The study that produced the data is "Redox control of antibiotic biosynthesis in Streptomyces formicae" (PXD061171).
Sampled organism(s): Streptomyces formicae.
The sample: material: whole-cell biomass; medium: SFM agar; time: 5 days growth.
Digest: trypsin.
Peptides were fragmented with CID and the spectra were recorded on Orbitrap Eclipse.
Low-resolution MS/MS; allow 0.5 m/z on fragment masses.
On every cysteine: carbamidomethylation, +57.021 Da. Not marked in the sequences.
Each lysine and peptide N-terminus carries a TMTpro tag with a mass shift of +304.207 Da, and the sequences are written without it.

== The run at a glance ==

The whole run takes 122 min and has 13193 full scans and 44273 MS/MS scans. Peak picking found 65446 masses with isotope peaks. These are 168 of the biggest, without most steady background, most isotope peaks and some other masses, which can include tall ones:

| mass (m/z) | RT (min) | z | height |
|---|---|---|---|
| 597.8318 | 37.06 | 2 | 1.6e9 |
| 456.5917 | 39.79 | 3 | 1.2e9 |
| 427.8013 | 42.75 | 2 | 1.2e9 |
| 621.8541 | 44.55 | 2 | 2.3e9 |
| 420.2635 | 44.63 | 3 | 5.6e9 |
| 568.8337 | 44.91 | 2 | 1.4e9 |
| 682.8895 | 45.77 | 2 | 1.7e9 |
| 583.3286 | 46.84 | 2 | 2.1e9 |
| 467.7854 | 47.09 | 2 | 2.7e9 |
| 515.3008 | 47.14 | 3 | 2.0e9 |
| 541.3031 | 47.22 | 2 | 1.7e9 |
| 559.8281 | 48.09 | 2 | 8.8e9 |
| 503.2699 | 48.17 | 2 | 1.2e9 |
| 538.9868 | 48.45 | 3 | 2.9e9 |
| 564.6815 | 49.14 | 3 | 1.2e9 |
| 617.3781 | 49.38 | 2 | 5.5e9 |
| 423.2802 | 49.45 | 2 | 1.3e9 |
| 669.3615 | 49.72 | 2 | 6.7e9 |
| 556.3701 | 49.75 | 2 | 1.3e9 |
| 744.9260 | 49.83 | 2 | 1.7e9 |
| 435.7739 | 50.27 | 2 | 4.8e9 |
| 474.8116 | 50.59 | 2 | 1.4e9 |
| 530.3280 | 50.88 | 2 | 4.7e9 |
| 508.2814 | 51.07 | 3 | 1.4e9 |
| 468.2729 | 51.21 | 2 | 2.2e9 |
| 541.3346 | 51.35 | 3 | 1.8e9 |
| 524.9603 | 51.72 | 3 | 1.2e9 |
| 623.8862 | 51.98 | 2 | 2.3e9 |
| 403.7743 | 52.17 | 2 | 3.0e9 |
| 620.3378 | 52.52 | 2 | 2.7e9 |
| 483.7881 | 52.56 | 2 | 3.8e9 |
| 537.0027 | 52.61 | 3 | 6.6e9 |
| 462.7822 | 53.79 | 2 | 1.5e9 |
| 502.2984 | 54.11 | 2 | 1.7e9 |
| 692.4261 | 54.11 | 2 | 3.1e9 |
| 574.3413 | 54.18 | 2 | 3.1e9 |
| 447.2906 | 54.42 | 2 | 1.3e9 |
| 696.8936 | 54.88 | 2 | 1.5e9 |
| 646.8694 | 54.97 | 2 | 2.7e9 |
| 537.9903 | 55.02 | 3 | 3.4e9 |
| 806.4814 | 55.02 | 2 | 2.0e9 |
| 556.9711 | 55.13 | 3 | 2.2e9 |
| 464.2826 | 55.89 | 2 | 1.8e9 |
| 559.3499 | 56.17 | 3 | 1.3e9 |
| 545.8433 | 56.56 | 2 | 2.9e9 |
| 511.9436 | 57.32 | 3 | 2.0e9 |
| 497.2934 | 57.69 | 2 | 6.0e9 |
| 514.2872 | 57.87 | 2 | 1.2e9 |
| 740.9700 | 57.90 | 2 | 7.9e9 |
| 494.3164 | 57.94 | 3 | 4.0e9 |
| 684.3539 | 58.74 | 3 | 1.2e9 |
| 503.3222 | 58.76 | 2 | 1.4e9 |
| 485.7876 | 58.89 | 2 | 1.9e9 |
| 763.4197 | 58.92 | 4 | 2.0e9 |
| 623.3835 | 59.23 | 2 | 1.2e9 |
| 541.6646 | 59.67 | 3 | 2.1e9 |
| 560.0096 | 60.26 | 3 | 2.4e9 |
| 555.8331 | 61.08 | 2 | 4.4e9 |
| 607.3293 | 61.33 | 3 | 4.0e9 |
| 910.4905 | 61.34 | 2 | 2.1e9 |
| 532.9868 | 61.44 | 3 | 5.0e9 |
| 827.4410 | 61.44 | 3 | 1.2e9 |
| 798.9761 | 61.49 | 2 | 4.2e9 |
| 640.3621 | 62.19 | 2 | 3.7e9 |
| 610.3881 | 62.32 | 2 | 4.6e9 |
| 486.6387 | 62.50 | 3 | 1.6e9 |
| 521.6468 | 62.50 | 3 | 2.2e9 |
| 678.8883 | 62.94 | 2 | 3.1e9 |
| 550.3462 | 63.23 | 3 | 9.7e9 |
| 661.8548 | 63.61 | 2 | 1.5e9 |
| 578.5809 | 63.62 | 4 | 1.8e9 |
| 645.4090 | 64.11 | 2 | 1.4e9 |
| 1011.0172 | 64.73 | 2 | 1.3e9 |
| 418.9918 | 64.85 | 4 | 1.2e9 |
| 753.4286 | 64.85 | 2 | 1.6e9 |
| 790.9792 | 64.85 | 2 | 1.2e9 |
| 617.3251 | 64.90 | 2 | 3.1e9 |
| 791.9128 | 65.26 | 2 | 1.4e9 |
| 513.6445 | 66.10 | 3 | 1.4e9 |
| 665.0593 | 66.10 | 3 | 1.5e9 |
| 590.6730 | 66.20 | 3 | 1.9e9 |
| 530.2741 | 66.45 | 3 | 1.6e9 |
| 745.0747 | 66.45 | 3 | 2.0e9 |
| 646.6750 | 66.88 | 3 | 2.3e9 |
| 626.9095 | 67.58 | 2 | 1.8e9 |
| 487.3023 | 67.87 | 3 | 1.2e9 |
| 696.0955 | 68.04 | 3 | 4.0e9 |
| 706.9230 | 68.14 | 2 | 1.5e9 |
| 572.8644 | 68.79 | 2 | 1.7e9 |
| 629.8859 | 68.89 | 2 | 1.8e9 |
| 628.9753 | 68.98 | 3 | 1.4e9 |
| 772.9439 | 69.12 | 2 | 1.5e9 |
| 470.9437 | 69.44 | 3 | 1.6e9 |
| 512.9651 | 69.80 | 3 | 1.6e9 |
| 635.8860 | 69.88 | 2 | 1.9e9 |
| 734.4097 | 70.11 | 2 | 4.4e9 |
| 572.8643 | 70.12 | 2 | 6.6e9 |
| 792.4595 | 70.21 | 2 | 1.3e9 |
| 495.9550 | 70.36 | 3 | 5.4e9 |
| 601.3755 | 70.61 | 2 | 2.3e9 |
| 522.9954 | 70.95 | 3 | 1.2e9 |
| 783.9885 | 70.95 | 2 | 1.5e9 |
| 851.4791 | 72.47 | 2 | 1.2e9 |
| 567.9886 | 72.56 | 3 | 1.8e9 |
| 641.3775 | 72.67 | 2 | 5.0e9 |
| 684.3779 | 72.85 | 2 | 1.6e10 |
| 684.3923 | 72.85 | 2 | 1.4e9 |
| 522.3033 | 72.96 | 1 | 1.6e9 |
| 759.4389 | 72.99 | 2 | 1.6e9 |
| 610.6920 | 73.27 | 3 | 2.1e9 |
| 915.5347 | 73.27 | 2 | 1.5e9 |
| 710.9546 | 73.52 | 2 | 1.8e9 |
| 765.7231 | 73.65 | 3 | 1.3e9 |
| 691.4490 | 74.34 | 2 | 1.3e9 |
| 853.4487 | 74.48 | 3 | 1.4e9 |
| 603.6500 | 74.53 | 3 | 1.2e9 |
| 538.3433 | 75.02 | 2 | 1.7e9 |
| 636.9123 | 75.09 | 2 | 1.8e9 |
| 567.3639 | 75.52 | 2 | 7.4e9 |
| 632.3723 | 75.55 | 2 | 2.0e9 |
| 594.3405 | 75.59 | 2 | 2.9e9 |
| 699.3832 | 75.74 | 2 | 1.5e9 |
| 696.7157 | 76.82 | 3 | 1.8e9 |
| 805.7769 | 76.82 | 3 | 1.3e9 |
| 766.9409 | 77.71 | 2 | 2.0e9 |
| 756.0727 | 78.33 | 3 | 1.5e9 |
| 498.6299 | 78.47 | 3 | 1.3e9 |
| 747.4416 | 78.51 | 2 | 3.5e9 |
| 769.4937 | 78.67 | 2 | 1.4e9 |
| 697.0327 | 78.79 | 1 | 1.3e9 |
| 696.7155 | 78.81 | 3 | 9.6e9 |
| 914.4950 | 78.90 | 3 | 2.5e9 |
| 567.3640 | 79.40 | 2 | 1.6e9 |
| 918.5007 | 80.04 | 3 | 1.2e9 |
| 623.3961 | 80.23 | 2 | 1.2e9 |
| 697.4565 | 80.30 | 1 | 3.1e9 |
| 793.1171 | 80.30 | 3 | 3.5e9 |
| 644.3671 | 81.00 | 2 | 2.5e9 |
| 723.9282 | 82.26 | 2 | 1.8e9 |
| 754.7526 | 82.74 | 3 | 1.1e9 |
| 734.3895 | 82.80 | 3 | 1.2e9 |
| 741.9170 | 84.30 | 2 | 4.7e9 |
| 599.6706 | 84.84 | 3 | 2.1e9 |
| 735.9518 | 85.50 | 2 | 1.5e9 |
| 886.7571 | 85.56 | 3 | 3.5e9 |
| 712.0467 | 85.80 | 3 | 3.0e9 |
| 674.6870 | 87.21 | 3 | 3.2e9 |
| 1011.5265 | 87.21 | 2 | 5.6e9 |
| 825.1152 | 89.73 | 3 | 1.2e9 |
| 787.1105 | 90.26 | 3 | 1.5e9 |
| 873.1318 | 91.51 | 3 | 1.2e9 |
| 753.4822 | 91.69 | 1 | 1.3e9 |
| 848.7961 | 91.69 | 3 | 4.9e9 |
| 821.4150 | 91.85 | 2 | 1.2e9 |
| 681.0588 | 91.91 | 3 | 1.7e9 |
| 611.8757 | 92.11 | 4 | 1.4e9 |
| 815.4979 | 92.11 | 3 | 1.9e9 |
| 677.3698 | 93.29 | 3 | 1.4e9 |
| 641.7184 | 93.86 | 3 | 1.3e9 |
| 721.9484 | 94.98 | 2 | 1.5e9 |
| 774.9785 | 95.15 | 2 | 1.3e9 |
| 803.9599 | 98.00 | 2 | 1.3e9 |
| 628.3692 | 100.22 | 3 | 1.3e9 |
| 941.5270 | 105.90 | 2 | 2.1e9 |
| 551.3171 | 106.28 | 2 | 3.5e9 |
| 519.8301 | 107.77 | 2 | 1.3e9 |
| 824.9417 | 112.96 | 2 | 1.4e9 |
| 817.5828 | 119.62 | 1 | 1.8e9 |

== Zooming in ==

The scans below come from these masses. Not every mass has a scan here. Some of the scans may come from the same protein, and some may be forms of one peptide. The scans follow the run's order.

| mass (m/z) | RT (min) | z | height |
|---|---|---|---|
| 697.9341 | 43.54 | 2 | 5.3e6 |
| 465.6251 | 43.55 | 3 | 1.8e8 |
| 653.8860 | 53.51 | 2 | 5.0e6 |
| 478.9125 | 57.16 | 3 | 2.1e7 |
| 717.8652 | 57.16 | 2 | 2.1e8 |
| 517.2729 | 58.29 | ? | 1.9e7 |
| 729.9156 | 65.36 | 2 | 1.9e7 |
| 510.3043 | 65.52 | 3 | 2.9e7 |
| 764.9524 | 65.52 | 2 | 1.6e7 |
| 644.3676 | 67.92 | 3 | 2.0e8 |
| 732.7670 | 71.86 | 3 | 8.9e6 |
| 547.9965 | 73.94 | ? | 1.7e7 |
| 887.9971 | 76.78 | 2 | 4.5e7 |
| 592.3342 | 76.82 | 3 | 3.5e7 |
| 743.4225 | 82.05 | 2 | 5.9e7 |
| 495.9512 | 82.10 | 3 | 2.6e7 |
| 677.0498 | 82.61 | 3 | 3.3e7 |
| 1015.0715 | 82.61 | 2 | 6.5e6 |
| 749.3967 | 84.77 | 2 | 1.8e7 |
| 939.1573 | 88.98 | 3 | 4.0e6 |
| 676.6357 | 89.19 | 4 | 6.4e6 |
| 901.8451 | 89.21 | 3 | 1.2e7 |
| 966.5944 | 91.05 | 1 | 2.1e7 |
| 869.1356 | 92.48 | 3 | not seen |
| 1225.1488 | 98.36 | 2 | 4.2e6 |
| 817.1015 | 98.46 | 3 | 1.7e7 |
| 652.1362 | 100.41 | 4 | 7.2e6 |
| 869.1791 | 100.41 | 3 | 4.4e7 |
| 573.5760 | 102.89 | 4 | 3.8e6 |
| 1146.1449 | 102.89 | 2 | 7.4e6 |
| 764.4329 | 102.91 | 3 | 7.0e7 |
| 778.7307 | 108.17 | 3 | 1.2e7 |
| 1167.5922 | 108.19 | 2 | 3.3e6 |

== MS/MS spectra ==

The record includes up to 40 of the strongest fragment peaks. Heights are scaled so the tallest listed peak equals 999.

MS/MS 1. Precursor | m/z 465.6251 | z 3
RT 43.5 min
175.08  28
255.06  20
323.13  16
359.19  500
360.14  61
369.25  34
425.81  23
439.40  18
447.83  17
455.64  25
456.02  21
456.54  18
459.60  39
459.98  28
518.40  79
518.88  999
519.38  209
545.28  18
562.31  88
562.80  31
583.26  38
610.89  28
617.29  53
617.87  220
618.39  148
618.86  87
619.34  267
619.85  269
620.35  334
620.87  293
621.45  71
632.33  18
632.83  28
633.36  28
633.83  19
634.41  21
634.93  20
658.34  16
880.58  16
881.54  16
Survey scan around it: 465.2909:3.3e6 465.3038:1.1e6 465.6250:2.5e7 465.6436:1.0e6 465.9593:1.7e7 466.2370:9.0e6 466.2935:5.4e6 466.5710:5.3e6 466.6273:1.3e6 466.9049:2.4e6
Fragment matches:
m/z 175.08: y1
m/z 359.19: y3
m/z 545.28: y5
m/z 658.34: y6
m/z 369.25: b1++
m/z 425.81: b2++
m/z 518.88: b4++
m/z 562.31: b5++
m/z 610.89: b6++
m/z 255.06: y2-NH3
m/z 360.14: y3 M+1
Peptide call: KLADSPR
Conf.: 0.99

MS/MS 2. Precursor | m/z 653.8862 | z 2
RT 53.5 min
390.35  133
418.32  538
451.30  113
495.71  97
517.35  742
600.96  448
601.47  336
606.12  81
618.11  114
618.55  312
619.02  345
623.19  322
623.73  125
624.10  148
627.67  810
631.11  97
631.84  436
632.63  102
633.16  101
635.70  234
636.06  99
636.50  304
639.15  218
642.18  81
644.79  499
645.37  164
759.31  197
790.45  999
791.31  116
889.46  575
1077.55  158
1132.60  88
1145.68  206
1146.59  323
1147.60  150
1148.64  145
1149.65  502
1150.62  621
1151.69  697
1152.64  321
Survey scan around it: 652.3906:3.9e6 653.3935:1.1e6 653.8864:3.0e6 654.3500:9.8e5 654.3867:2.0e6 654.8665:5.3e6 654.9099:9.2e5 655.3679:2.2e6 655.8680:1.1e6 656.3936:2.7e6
Fragment matches:
m/z 790.45: y7
m/z 889.46: y8
m/z 418.32: b1
m/z 517.35: b2
m/z 618.55: b3
m/z 1132.60: b8
m/z 390.35: a1
m/z 644.79: precursor-H2O++
m/z 791.31: y7 M+1
Peptide call: LVTTVQGER
Conf.: 0.50

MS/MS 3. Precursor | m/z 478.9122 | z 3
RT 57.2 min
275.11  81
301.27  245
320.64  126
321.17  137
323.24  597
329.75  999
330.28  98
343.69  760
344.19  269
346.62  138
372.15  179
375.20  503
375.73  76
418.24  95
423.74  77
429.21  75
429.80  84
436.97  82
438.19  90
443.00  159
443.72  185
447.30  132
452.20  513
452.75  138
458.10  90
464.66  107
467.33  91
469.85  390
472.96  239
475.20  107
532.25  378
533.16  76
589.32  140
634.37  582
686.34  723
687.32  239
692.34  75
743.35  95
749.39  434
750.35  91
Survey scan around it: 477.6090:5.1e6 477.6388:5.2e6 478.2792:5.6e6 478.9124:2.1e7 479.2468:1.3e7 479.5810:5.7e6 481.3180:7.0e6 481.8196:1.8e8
Fragment matches:
m/z 475.20: y4
m/z 532.25: y5
m/z 589.32: y6
m/z 686.34: y7
m/z 343.69: y7++
m/z 743.35: y8
m/z 372.15: y8++
m/z 692.34: b3
m/z 749.39: b4
m/z 423.74: b5++
m/z 418.24: y3 or b1
m/z 452.20: y9++ or b6++
m/z 472.96: precursor-H2O+++
m/z 533.16: y5 M+1
m/z 687.32: y7 M+1
m/z 750.35: b4 M+1
Peptide call: LNCGPGGGGWR
Conf.: 0.99

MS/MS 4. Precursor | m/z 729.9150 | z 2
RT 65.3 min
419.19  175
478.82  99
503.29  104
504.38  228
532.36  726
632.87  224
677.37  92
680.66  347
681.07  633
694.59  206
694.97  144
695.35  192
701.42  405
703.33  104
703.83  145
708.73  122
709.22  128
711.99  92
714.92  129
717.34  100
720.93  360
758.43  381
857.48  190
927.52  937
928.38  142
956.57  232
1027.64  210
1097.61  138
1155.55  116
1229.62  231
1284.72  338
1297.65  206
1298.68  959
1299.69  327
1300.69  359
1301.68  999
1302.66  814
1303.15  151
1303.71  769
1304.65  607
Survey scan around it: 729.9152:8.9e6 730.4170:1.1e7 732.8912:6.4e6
Fragment matches:
m/z 503.29: y5
m/z 701.42: y7
m/z 927.52: y9
m/z 1097.61: y11
m/z 419.19: b2
m/z 532.36: b3
m/z 758.43: b5
m/z 857.48: b6
m/z 956.57: b7
m/z 1027.64: b8
m/z 1155.55: b10
m/z 1284.72: b11
m/z 504.38: a3
m/z 720.93: precursor-H2O++
m/z 928.38: y9 M+1
Peptide call: GGLPEVVAGAER
Conf.: 0.99

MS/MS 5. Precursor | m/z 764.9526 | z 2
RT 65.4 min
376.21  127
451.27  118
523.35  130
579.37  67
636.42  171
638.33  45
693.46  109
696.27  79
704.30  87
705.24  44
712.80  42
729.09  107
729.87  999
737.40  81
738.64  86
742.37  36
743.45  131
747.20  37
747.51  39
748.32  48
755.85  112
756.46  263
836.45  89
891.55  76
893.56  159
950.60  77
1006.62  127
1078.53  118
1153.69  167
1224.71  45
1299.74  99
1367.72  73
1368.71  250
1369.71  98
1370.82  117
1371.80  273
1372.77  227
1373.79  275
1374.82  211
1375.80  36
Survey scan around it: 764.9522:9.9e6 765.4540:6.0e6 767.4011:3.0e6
Fragment matches:
m/z 451.27: y1
m/z 579.37: y2
m/z 693.46: y3
m/z 893.56: y5
m/z 1006.62: y6
m/z 1153.69: y7
m/z 376.21: b1
m/z 523.35: b2
m/z 636.42: b3
m/z 836.45: b5
m/z 950.60: b6
m/z 1078.53: b7
m/z 755.85: precursor-H2O++
Peptide call: AFLEANQK
Conf.: 0.99

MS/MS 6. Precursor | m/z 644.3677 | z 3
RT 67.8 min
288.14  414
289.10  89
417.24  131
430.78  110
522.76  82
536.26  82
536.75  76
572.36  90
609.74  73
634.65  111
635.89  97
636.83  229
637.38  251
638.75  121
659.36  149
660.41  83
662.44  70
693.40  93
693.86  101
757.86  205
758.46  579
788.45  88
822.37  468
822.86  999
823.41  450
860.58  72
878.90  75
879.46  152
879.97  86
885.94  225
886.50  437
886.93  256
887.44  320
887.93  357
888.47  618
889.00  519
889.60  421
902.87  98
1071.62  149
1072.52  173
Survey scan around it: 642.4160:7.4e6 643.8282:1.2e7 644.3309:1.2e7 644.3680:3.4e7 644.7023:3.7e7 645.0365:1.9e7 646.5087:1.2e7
Fragment matches:
m/z 288.14: y2
m/z 417.24: y3
m/z 659.36: y5
m/z 788.45: y6
m/z 1071.62: y9
m/z 536.26: y9++
m/z 860.58: b5
m/z 430.78: b5++
m/z 522.76: b7++
m/z 572.36: b8++
m/z 636.83: b9++
m/z 693.86: b10++
m/z 757.86: b11++
m/z 822.86: b12++
m/z 879.46: b13++
m/z 638.75: precursor-H2O+++
m/z 660.41: y5 M+1
Peptide call: RVNVSPSVELEELR
Conf.: 0.99

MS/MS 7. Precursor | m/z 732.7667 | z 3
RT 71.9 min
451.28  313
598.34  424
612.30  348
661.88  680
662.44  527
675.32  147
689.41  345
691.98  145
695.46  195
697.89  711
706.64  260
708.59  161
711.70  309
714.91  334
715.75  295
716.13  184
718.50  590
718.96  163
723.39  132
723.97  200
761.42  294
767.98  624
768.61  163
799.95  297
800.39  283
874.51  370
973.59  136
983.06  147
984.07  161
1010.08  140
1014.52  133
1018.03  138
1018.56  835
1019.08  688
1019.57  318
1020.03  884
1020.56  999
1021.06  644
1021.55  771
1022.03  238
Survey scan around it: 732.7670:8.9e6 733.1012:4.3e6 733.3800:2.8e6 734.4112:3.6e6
Fragment matches:
m/z 451.28: y1
m/z 598.34: y2
m/z 761.42: y3
m/z 874.51: y4
m/z 973.59: y5
m/z 767.98: y7++
m/z 612.30: b6++
m/z 661.88: b7++
m/z 718.50: b8++
m/z 799.95: b9++
Peptide call: ANGDKEVLYFK
Conf.: 0.99

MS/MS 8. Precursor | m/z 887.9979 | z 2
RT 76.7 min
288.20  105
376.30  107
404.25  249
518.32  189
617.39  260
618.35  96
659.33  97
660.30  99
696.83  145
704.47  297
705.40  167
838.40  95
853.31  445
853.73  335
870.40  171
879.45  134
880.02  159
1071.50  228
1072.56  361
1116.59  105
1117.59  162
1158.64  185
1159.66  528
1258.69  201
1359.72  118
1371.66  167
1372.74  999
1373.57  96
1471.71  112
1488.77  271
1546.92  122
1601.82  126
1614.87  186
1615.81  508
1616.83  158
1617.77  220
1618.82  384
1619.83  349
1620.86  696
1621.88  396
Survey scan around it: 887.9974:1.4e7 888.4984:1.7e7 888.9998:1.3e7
Relative to scan 6, this peptide measures about 156.10 Da lighter. The peaks in common include scan 6's y2, y5 and y9. Moved by the same mass: scan 6's b5 to 704.47 (b4 here).
Fragment matches:
m/z 288.20: y2
m/z 659.33: y5
m/z 1071.50: y9
m/z 1158.64: y10
m/z 1371.66: y12
m/z 404.25: b1
m/z 518.32: b2
m/z 617.39: b3
m/z 704.47: b4
m/z 1116.59: b8
m/z 376.30: a1
m/z 870.40: y7-NH3 or b6-H2O
m/z 618.35: b3 M+1
m/z 705.40: b4 M+1
Peptide call: VNVSPSVELEELR
Conf.: 0.99

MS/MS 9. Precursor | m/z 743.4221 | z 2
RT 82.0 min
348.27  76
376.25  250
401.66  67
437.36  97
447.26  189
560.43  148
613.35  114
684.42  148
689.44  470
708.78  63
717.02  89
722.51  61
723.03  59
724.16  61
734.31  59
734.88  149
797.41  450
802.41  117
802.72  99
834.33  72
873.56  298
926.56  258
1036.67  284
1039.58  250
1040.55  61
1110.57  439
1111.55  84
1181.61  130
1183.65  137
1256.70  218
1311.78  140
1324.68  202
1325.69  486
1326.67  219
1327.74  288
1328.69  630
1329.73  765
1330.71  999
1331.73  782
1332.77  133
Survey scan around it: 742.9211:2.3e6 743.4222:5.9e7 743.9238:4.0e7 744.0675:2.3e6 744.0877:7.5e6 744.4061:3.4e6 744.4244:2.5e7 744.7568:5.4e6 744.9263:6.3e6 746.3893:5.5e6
Fragment matches:
m/z 613.35: y4
m/z 684.42: y5
m/z 797.41: y6
m/z 926.56: y7
m/z 1039.58: y8
m/z 1110.57: y9
m/z 376.25: b1
m/z 447.26: b2
m/z 560.43: b3
m/z 689.44: b4
m/z 802.41: b5
m/z 873.56: b6
m/z 1036.67: b7
m/z 1183.65: b8
m/z 1311.78: b9
m/z 348.27: a1
m/z 734.31: precursor-H2O++
m/z 1040.55: y8 M+1
m/z 1111.55: y9 M+1
Peptide call: AALELAYFQR
Conf.: 0.99

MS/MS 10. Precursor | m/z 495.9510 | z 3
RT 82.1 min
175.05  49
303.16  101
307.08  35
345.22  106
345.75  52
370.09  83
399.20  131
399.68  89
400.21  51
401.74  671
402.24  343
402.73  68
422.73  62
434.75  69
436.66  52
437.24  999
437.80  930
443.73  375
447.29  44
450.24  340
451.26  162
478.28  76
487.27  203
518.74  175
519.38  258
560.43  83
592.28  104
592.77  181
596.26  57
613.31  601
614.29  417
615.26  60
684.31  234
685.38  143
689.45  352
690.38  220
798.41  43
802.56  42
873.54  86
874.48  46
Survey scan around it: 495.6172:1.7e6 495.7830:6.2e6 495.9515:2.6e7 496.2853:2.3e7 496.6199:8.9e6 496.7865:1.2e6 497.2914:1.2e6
Same neutral mass as scan 9, in a different charge state and at about the same time. Recurring here: that scan's b2, b3, b4, b5, b6, y4 and y5.
Fragment matches:
m/z 175.05: y1
m/z 303.16: y2
m/z 450.24: y3
m/z 613.31: y4
m/z 307.08: y4++
m/z 684.31: y5
m/z 399.20: y6++
m/z 447.29: b2
m/z 560.43: b3
m/z 689.45: b4
m/z 345.22: b4++
m/z 802.56: b5
m/z 401.74: b5++
m/z 873.54: b6
m/z 437.24: b6++
m/z 518.74: b7++
m/z 592.77: b8++
m/z 596.26: y4-NH3
m/z 874.48: b6 M+1
Peptide call: AALELAYFQR
Conf.: 0.99

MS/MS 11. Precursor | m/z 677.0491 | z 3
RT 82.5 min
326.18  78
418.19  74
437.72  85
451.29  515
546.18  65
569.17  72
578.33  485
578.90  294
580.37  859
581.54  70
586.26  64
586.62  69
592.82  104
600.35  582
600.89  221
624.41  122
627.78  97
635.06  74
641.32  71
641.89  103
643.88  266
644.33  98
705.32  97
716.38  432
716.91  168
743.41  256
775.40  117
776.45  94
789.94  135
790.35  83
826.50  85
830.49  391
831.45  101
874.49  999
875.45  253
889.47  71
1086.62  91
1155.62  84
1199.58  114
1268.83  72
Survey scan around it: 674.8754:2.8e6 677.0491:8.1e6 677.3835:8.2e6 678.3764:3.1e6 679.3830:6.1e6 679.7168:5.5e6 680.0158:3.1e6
Fragment matches:
m/z 451.29: y1
m/z 580.37: y2
m/z 743.41: y3
m/z 830.49: y4
m/z 1155.62: y7
m/z 578.33: y7++
m/z 627.78: y8++
m/z 775.40: b4
m/z 874.49: b5
m/z 437.72: b5++
m/z 1086.62: b7
m/z 1199.58: b8
m/z 600.35: b8++
m/z 643.88: b9++
m/z 789.94: b11++
m/z 569.17: y7-H2O++
m/z 1268.83: b9-H2O
m/z 635.06: b9-H2O++
m/z 716.38: b10-H2O++
m/z 581.54: y2 M+1
m/z 831.45: y4 M+1
m/z 875.45: b5 M+1
Peptide call: VLEEVPDISYEK
Conf.: 0.99

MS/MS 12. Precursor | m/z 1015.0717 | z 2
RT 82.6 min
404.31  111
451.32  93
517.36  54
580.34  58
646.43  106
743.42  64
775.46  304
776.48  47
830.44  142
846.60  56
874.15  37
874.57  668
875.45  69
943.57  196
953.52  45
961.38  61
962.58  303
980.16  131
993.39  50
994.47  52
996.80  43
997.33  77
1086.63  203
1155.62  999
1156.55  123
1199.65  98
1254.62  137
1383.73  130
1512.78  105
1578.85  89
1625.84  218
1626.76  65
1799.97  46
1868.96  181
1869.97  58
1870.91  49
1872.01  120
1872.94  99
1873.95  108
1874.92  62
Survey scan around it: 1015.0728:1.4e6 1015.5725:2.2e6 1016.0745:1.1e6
The same neutral mass as scan 11, at another charge and at about the same time. Recurring here: that scan's b5, b7, b8, y1, y2, y3, y4 and y7.
Fragment matches:
m/z 451.32: y1
m/z 580.34: y2
m/z 743.42: y3
m/z 830.44: y4
m/z 943.57: y5
m/z 1155.62: y7
m/z 1254.62: y8
m/z 1383.73: y9
m/z 1512.78: y10
m/z 1625.84: y11
m/z 404.31: b1
m/z 517.36: b2
m/z 646.43: b3
m/z 775.46: b4
m/z 874.57: b5
m/z 1086.63: b7
m/z 1199.65: b8
m/z 1578.85: b11
m/z 953.52: b6-H2O
m/z 846.60: a5
m/z 776.48: b4 M+1
m/z 875.45: b5 M+1
m/z 1156.55: y7 M+1
m/z 1626.76: y11 M+1
Peptide call: VLEEVPDISYEK
Conf.: 0.99

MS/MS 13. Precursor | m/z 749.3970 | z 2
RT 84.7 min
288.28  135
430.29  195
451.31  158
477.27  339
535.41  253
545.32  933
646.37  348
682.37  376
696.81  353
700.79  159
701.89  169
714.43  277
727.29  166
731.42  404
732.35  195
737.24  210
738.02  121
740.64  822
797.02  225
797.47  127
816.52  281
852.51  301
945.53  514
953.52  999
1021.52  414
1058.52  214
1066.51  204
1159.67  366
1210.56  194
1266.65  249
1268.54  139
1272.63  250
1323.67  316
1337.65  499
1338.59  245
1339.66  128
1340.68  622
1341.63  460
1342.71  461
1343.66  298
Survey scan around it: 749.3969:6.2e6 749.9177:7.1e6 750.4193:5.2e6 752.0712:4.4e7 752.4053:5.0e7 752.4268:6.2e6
Fragment matches:
m/z 545.32: y5
m/z 1021.52: y9
m/z 477.27: b2
m/z 953.52: b6
m/z 1066.51: b7
m/z 1266.65: b9
m/z 1323.67: b10
m/z 740.64: precursor-H2O++
Peptide call: GDFLTDLAEGR
Conf.: 0.99

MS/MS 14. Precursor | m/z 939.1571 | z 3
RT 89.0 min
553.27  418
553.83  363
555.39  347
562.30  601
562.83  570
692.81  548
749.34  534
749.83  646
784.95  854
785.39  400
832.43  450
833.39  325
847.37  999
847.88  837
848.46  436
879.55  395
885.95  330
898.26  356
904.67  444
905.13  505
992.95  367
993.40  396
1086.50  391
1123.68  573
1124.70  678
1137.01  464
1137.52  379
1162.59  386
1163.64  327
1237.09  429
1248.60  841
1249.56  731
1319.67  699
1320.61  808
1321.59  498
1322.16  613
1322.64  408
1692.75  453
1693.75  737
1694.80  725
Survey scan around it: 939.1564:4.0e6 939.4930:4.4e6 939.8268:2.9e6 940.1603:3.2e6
Fragment matches:
m/z 832.43: y8
m/z 1248.60: y12
m/z 1319.67: y13
m/z 1692.75: y16
m/z 847.37: y16++
m/z 555.39: b2
m/z 1123.68: b7
m/z 562.30: b7++
m/z 885.95: b13++
m/z 992.95: b15++
m/z 1249.56: y12 M+1
Peptide call: HLPIAWTPYLASDDVDATAEAVR
Conf.: 0.90

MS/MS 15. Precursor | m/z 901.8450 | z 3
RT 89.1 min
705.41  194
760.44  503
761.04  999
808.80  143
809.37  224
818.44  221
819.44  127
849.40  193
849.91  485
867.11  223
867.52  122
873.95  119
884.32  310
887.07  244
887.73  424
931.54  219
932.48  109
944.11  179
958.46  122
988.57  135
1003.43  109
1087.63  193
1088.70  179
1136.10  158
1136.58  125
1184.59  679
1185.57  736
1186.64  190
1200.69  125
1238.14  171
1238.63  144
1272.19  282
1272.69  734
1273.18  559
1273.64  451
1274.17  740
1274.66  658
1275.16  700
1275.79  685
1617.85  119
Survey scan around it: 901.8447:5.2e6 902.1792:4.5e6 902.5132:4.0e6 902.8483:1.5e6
Fragment matches:
m/z 958.46: y8
m/z 1184.59: y10
m/z 887.07: y13++
m/z 1136.10: y18++
m/z 705.41: b4
m/z 818.44: b5
m/z 931.54: b6
m/z 988.57: b7
m/z 760.44: b9++
m/z 873.95: b11++
m/z 808.80: y11++ or b10++
m/z 1087.63: b8 or y9
m/z 819.44: b5 M+1
m/z 932.48: b6 M+1
Peptide call: EAAELLGVKPETVYAYVSR
Conf.: 0.99

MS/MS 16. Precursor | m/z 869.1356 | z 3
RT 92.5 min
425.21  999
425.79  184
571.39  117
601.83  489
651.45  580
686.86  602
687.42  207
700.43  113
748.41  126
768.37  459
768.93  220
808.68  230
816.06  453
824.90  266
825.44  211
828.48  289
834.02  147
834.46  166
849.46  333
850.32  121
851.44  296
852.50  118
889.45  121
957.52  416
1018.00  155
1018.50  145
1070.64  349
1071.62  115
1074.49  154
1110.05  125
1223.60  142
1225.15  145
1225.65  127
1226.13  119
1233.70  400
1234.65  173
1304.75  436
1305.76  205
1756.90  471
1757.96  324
Fragment matches:
m/z 571.39: y5
m/z 700.43: y6
m/z 828.48: y7
m/z 957.52: y8
m/z 1070.64: y9
m/z 1233.70: y10
m/z 1304.75: y11
m/z 1756.90: y16
m/z 849.46: b5
m/z 425.21: b5++
m/z 601.83: b9++
m/z 651.45: b10++
m/z 686.86: b11++
m/z 768.37: b12++
m/z 824.90: b13++
m/z 889.45: b14++
m/z 1018.00: b16++
m/z 1110.05: b18++
m/z 816.06: b13-H2O++
m/z 1074.49: b8 or b17++
m/z 850.32: b5 M+1
m/z 1071.62: y9 M+1
m/z 1234.65: y10 M+1
m/z 1305.76: y11 M+1
m/z 1757.96: y16 M+1
Peptide call: RGSEDPAGQVAYLEQEIAVLR
Conf.: 0.99

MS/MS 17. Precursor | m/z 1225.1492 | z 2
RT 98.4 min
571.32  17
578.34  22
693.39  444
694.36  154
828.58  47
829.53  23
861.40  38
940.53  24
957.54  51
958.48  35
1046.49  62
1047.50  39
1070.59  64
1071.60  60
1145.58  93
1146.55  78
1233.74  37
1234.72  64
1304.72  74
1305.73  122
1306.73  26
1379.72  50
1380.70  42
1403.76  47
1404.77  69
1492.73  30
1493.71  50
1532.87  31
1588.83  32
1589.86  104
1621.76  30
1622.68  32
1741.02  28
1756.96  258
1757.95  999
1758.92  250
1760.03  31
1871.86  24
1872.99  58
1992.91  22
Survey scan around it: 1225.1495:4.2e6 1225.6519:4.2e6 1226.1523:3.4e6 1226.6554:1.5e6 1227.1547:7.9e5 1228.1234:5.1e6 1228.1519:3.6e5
Relative to scan 16, the neutral mass is about 156.10 Da lighter. Shared peaks include scan 16's y5, y7, y8, y9, y10, y11 and y16. Shifted by that mass: scan 16's b5 to 693.39 (b4 here).
Fragment matches:
m/z 571.32: y5
m/z 828.58: y7
m/z 957.54: y8
m/z 1070.59: y9
m/z 1233.74: y10
m/z 1304.72: y11
m/z 1403.76: y12
m/z 1588.83: y14
m/z 1756.96: y16
m/z 1871.86: y17
m/z 578.34: b3
m/z 693.39: b4
m/z 861.40: b6
m/z 1046.49: b8
m/z 1145.58: b9
m/z 1379.72: b11
m/z 1492.73: b12
m/z 1621.76: b13
m/z 940.53: y8-NH3
m/z 694.36: b4 M+1
m/z 829.53: y7 M+1
m/z 958.48: y8 M+1
m/z 1047.50: b8 M+1
m/z 1146.55: b9 M+1
m/z 1380.70: b11 M+1
m/z 1622.68: b13 M+1
Peptide call: GSEDPAGQVAYLEQEIAVLR
Conf.: 0.99

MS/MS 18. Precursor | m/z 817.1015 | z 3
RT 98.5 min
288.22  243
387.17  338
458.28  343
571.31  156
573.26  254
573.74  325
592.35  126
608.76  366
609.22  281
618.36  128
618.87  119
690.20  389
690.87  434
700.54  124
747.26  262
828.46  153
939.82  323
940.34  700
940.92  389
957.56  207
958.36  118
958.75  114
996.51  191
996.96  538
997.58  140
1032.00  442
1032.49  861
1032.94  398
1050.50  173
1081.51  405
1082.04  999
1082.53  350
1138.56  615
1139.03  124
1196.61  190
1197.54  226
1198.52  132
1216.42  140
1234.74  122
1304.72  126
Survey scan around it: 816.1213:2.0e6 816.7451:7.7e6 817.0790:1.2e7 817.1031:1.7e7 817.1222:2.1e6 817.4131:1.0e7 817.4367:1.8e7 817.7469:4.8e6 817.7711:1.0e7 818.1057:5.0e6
The same neutral mass as scan 17, at another charge and at about the same time. The peaks in common include scan 17's y5, y7, y8 and y11.
Fragment matches:
m/z 288.22: y2
m/z 387.17: y3
m/z 458.28: y4
m/z 571.31: y5
m/z 700.54: y6
m/z 828.46: y7
m/z 957.56: y8
m/z 1304.72: y11
m/z 573.26: b9++
m/z 1216.42: b10
m/z 608.76: b10++
m/z 690.20: b11++
m/z 747.26: b12++
m/z 940.34: b15++
m/z 996.96: b16++
m/z 1032.49: b17++
m/z 1082.04: b18++
m/z 1138.56: b19++
Peptide call: GSEDPAGQVAYLEQEIAVLR
Conf.: 0.90

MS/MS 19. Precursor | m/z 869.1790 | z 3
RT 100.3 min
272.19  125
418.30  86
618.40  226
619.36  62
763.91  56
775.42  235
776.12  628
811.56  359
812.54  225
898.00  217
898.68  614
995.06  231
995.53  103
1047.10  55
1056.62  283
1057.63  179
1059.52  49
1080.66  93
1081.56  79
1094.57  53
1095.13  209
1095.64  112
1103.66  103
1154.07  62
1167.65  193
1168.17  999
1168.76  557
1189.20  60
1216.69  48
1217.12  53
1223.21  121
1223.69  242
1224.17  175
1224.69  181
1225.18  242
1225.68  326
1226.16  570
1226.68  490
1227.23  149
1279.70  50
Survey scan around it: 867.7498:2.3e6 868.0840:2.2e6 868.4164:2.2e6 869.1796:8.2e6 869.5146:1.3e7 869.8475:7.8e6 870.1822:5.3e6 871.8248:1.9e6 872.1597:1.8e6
Fragment matches:
m/z 272.19: y2
m/z 811.56: y7
m/z 1080.66: y10
m/z 775.42: y14++
m/z 995.06: y18++
m/z 1059.52: y19++
m/z 418.30: b1
m/z 618.40: b3
m/z 1056.62: b7
m/z 763.91: b11++
m/z 898.00: b14++
m/z 1047.10: b17++
m/z 1103.66: b18++
m/z 1168.17: b19++
m/z 1216.69: b20++
m/z 619.36: b3 M+1
m/z 812.54: y7 M+1
m/z 1057.63: b7 M+1
m/z 1081.56: y10 M+1
Peptide call: LAEPLLDVTIRPGDALLLEPR
Conf.: 0.99

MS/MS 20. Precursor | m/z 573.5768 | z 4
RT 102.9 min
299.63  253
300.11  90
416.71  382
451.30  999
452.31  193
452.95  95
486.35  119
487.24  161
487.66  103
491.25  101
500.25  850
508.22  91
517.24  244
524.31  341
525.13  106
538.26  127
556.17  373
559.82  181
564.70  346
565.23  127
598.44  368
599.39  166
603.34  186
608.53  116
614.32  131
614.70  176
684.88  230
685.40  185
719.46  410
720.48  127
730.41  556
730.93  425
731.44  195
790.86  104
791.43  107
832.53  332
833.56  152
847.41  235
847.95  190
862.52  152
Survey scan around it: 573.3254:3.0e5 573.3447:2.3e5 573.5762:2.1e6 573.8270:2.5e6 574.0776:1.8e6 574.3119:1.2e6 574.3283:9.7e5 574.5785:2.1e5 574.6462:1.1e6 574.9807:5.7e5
Fragment matches:
m/z 451.30: y1
m/z 598.44: y2
m/z 730.41: y9++
m/z 491.25: b2
m/z 719.46: b4
m/z 832.53: b5
m/z 603.34: b8++
m/z 684.88: b9++
m/z 790.86: b11++
m/z 847.41: b12++
m/z 452.31: y1 M+1
m/z 599.39: y2 M+1
m/z 720.48: b4 M+1
m/z 833.56: b5 M+1
Peptide call: DAVELPYLYPDLFK
Conf.: 0.90

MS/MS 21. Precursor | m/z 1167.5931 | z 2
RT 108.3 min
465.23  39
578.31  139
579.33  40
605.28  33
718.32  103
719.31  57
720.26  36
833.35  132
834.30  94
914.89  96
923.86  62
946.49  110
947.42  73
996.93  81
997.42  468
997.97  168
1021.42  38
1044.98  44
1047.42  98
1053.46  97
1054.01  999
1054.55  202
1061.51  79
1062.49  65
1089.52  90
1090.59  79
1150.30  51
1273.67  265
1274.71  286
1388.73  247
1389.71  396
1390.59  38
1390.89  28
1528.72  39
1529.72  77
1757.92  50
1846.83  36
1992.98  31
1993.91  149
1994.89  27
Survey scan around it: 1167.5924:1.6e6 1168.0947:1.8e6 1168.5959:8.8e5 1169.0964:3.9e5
Fragment matches:
m/z 946.49: y9
m/z 465.23: b1
m/z 578.31: b2
m/z 1089.52: b8
m/z 1273.67: b10
m/z 1388.73: b11
m/z 1992.98: b17
m/z 1528.72: y15-NH3
m/z 579.33: b2 M+1
m/z 947.42: y9 M+1
m/z 1090.59: b8 M+1
Peptide call: CLPGGGGWALDPSDSAFLPL
Conf.: 0.90

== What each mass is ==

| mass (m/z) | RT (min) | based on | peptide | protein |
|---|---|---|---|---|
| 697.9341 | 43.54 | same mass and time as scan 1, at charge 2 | KLADSPR | arc |
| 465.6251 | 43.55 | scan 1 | KLADSPR | arc |
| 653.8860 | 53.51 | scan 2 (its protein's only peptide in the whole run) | LVTTVQGER (uncertain) | Arylamine N-acetyltransferase (A0ABY3WWB3), if the peptide is right (rests on one peptide) |
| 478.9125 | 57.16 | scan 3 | LNCGPGGGGWR | Secreted protein (A0A291Q1Q1) |
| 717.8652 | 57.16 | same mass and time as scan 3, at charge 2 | LNCGPGGGGWR | Secreted protein (A0A291Q1Q1) |
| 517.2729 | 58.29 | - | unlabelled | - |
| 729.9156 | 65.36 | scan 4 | GGLPEVVAGAER | Cys-tRNA(Pro) deacylase YbaK (A0A291Q5B6) |
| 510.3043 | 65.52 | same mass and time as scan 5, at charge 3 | AFLEANQK | arc |
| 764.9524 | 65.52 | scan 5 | AFLEANQK | arc |
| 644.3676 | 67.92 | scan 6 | RVNVSPSVELEELR | arc |
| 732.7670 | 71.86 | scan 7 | ANGDKEVLYFK | arc |
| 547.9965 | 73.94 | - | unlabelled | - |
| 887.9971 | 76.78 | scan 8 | VNVSPSVELEELR | arc |
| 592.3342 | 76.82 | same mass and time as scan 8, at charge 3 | VNVSPSVELEELR | arc |
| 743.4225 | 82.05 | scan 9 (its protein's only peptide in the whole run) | AALELAYFQR | RNA polymerase sigma-70 region 2 domain-containing protein (A0A291QA43) (rests on one peptide) |
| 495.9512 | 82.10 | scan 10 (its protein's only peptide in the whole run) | AALELAYFQR | RNA polymerase sigma-70 region 2 domain-containing protein (A0A291QA43) (rests on one peptide) |
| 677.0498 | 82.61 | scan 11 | VLEEVPDISYEK | arc |
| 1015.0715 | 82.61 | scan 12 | VLEEVPDISYEK | arc |
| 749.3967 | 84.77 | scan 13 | GDFLTDLAEGR | Cys-tRNA(Pro) deacylase YbaK (A0A291Q5B6) |
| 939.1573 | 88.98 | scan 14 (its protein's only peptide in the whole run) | HLPIAWTPYLASDDVDATAEAVR | SgaA-like protein (A0A291QGR2) (rests on one peptide) |
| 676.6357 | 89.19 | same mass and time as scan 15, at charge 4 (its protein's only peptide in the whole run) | EAAELLGVKPETVYAYVSR | citrate synthase (unknown stereospecificity) (A0A291QHR0) (rests on one peptide) |
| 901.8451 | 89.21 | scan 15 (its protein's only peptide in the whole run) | EAAELLGVKPETVYAYVSR | citrate synthase (unknown stereospecificity) (A0A291QHR0) (rests on one peptide) |
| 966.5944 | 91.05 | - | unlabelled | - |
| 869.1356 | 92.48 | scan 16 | RGSEDPAGQVAYLEQEIAVLR | arc |
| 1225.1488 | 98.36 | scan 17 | GSEDPAGQVAYLEQEIAVLR | arc |
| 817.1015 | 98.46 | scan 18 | GSEDPAGQVAYLEQEIAVLR | arc |
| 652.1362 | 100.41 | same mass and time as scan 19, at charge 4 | LAEPLLDVTIRPGDALLLEPR | arc |
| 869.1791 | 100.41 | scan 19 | LAEPLLDVTIRPGDALLLEPR | arc |
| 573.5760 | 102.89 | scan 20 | DAVELPYLYPDLFK | arc |
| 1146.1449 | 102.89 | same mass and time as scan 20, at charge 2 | DAVELPYLYPDLFK | arc |
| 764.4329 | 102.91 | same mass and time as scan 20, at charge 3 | DAVELPYLYPDLFK | arc |
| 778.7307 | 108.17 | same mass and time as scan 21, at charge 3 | CLPGGGGWALDPSDSAFLPL | Secreted protein (A0A291Q1Q1) |
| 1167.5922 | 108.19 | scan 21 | CLPGGGGWALDPSDSAFLPL | Secreted protein (A0A291Q1Q1) |

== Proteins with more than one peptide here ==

- Scans 1, 5, 6, 7, 8, 11, 12, 16, 17, 18, 19 and 20: 10 peptides of AAA ATPase forming ring-shaped complexes (arc, A0A291Q4L0). These scans cover residues 16-36, 38-44, 120-133, 185-205, 222-233, 246-259, 479-489 and 511-518 of its 588 residues.
- Scans 3 and 21: 2 peptides of Secreted protein (KY5_0504c, A0A291Q1Q1). These scans cover residues 146-156 and 217-236 of its 238 residues.
- Scans 4 and 13: 2 peptides of Cys-tRNA(Pro) deacylase YbaK (KY5_1678, A0A291Q5B6). These scans cover residues 23-34 and 281-291 of its 540 residues.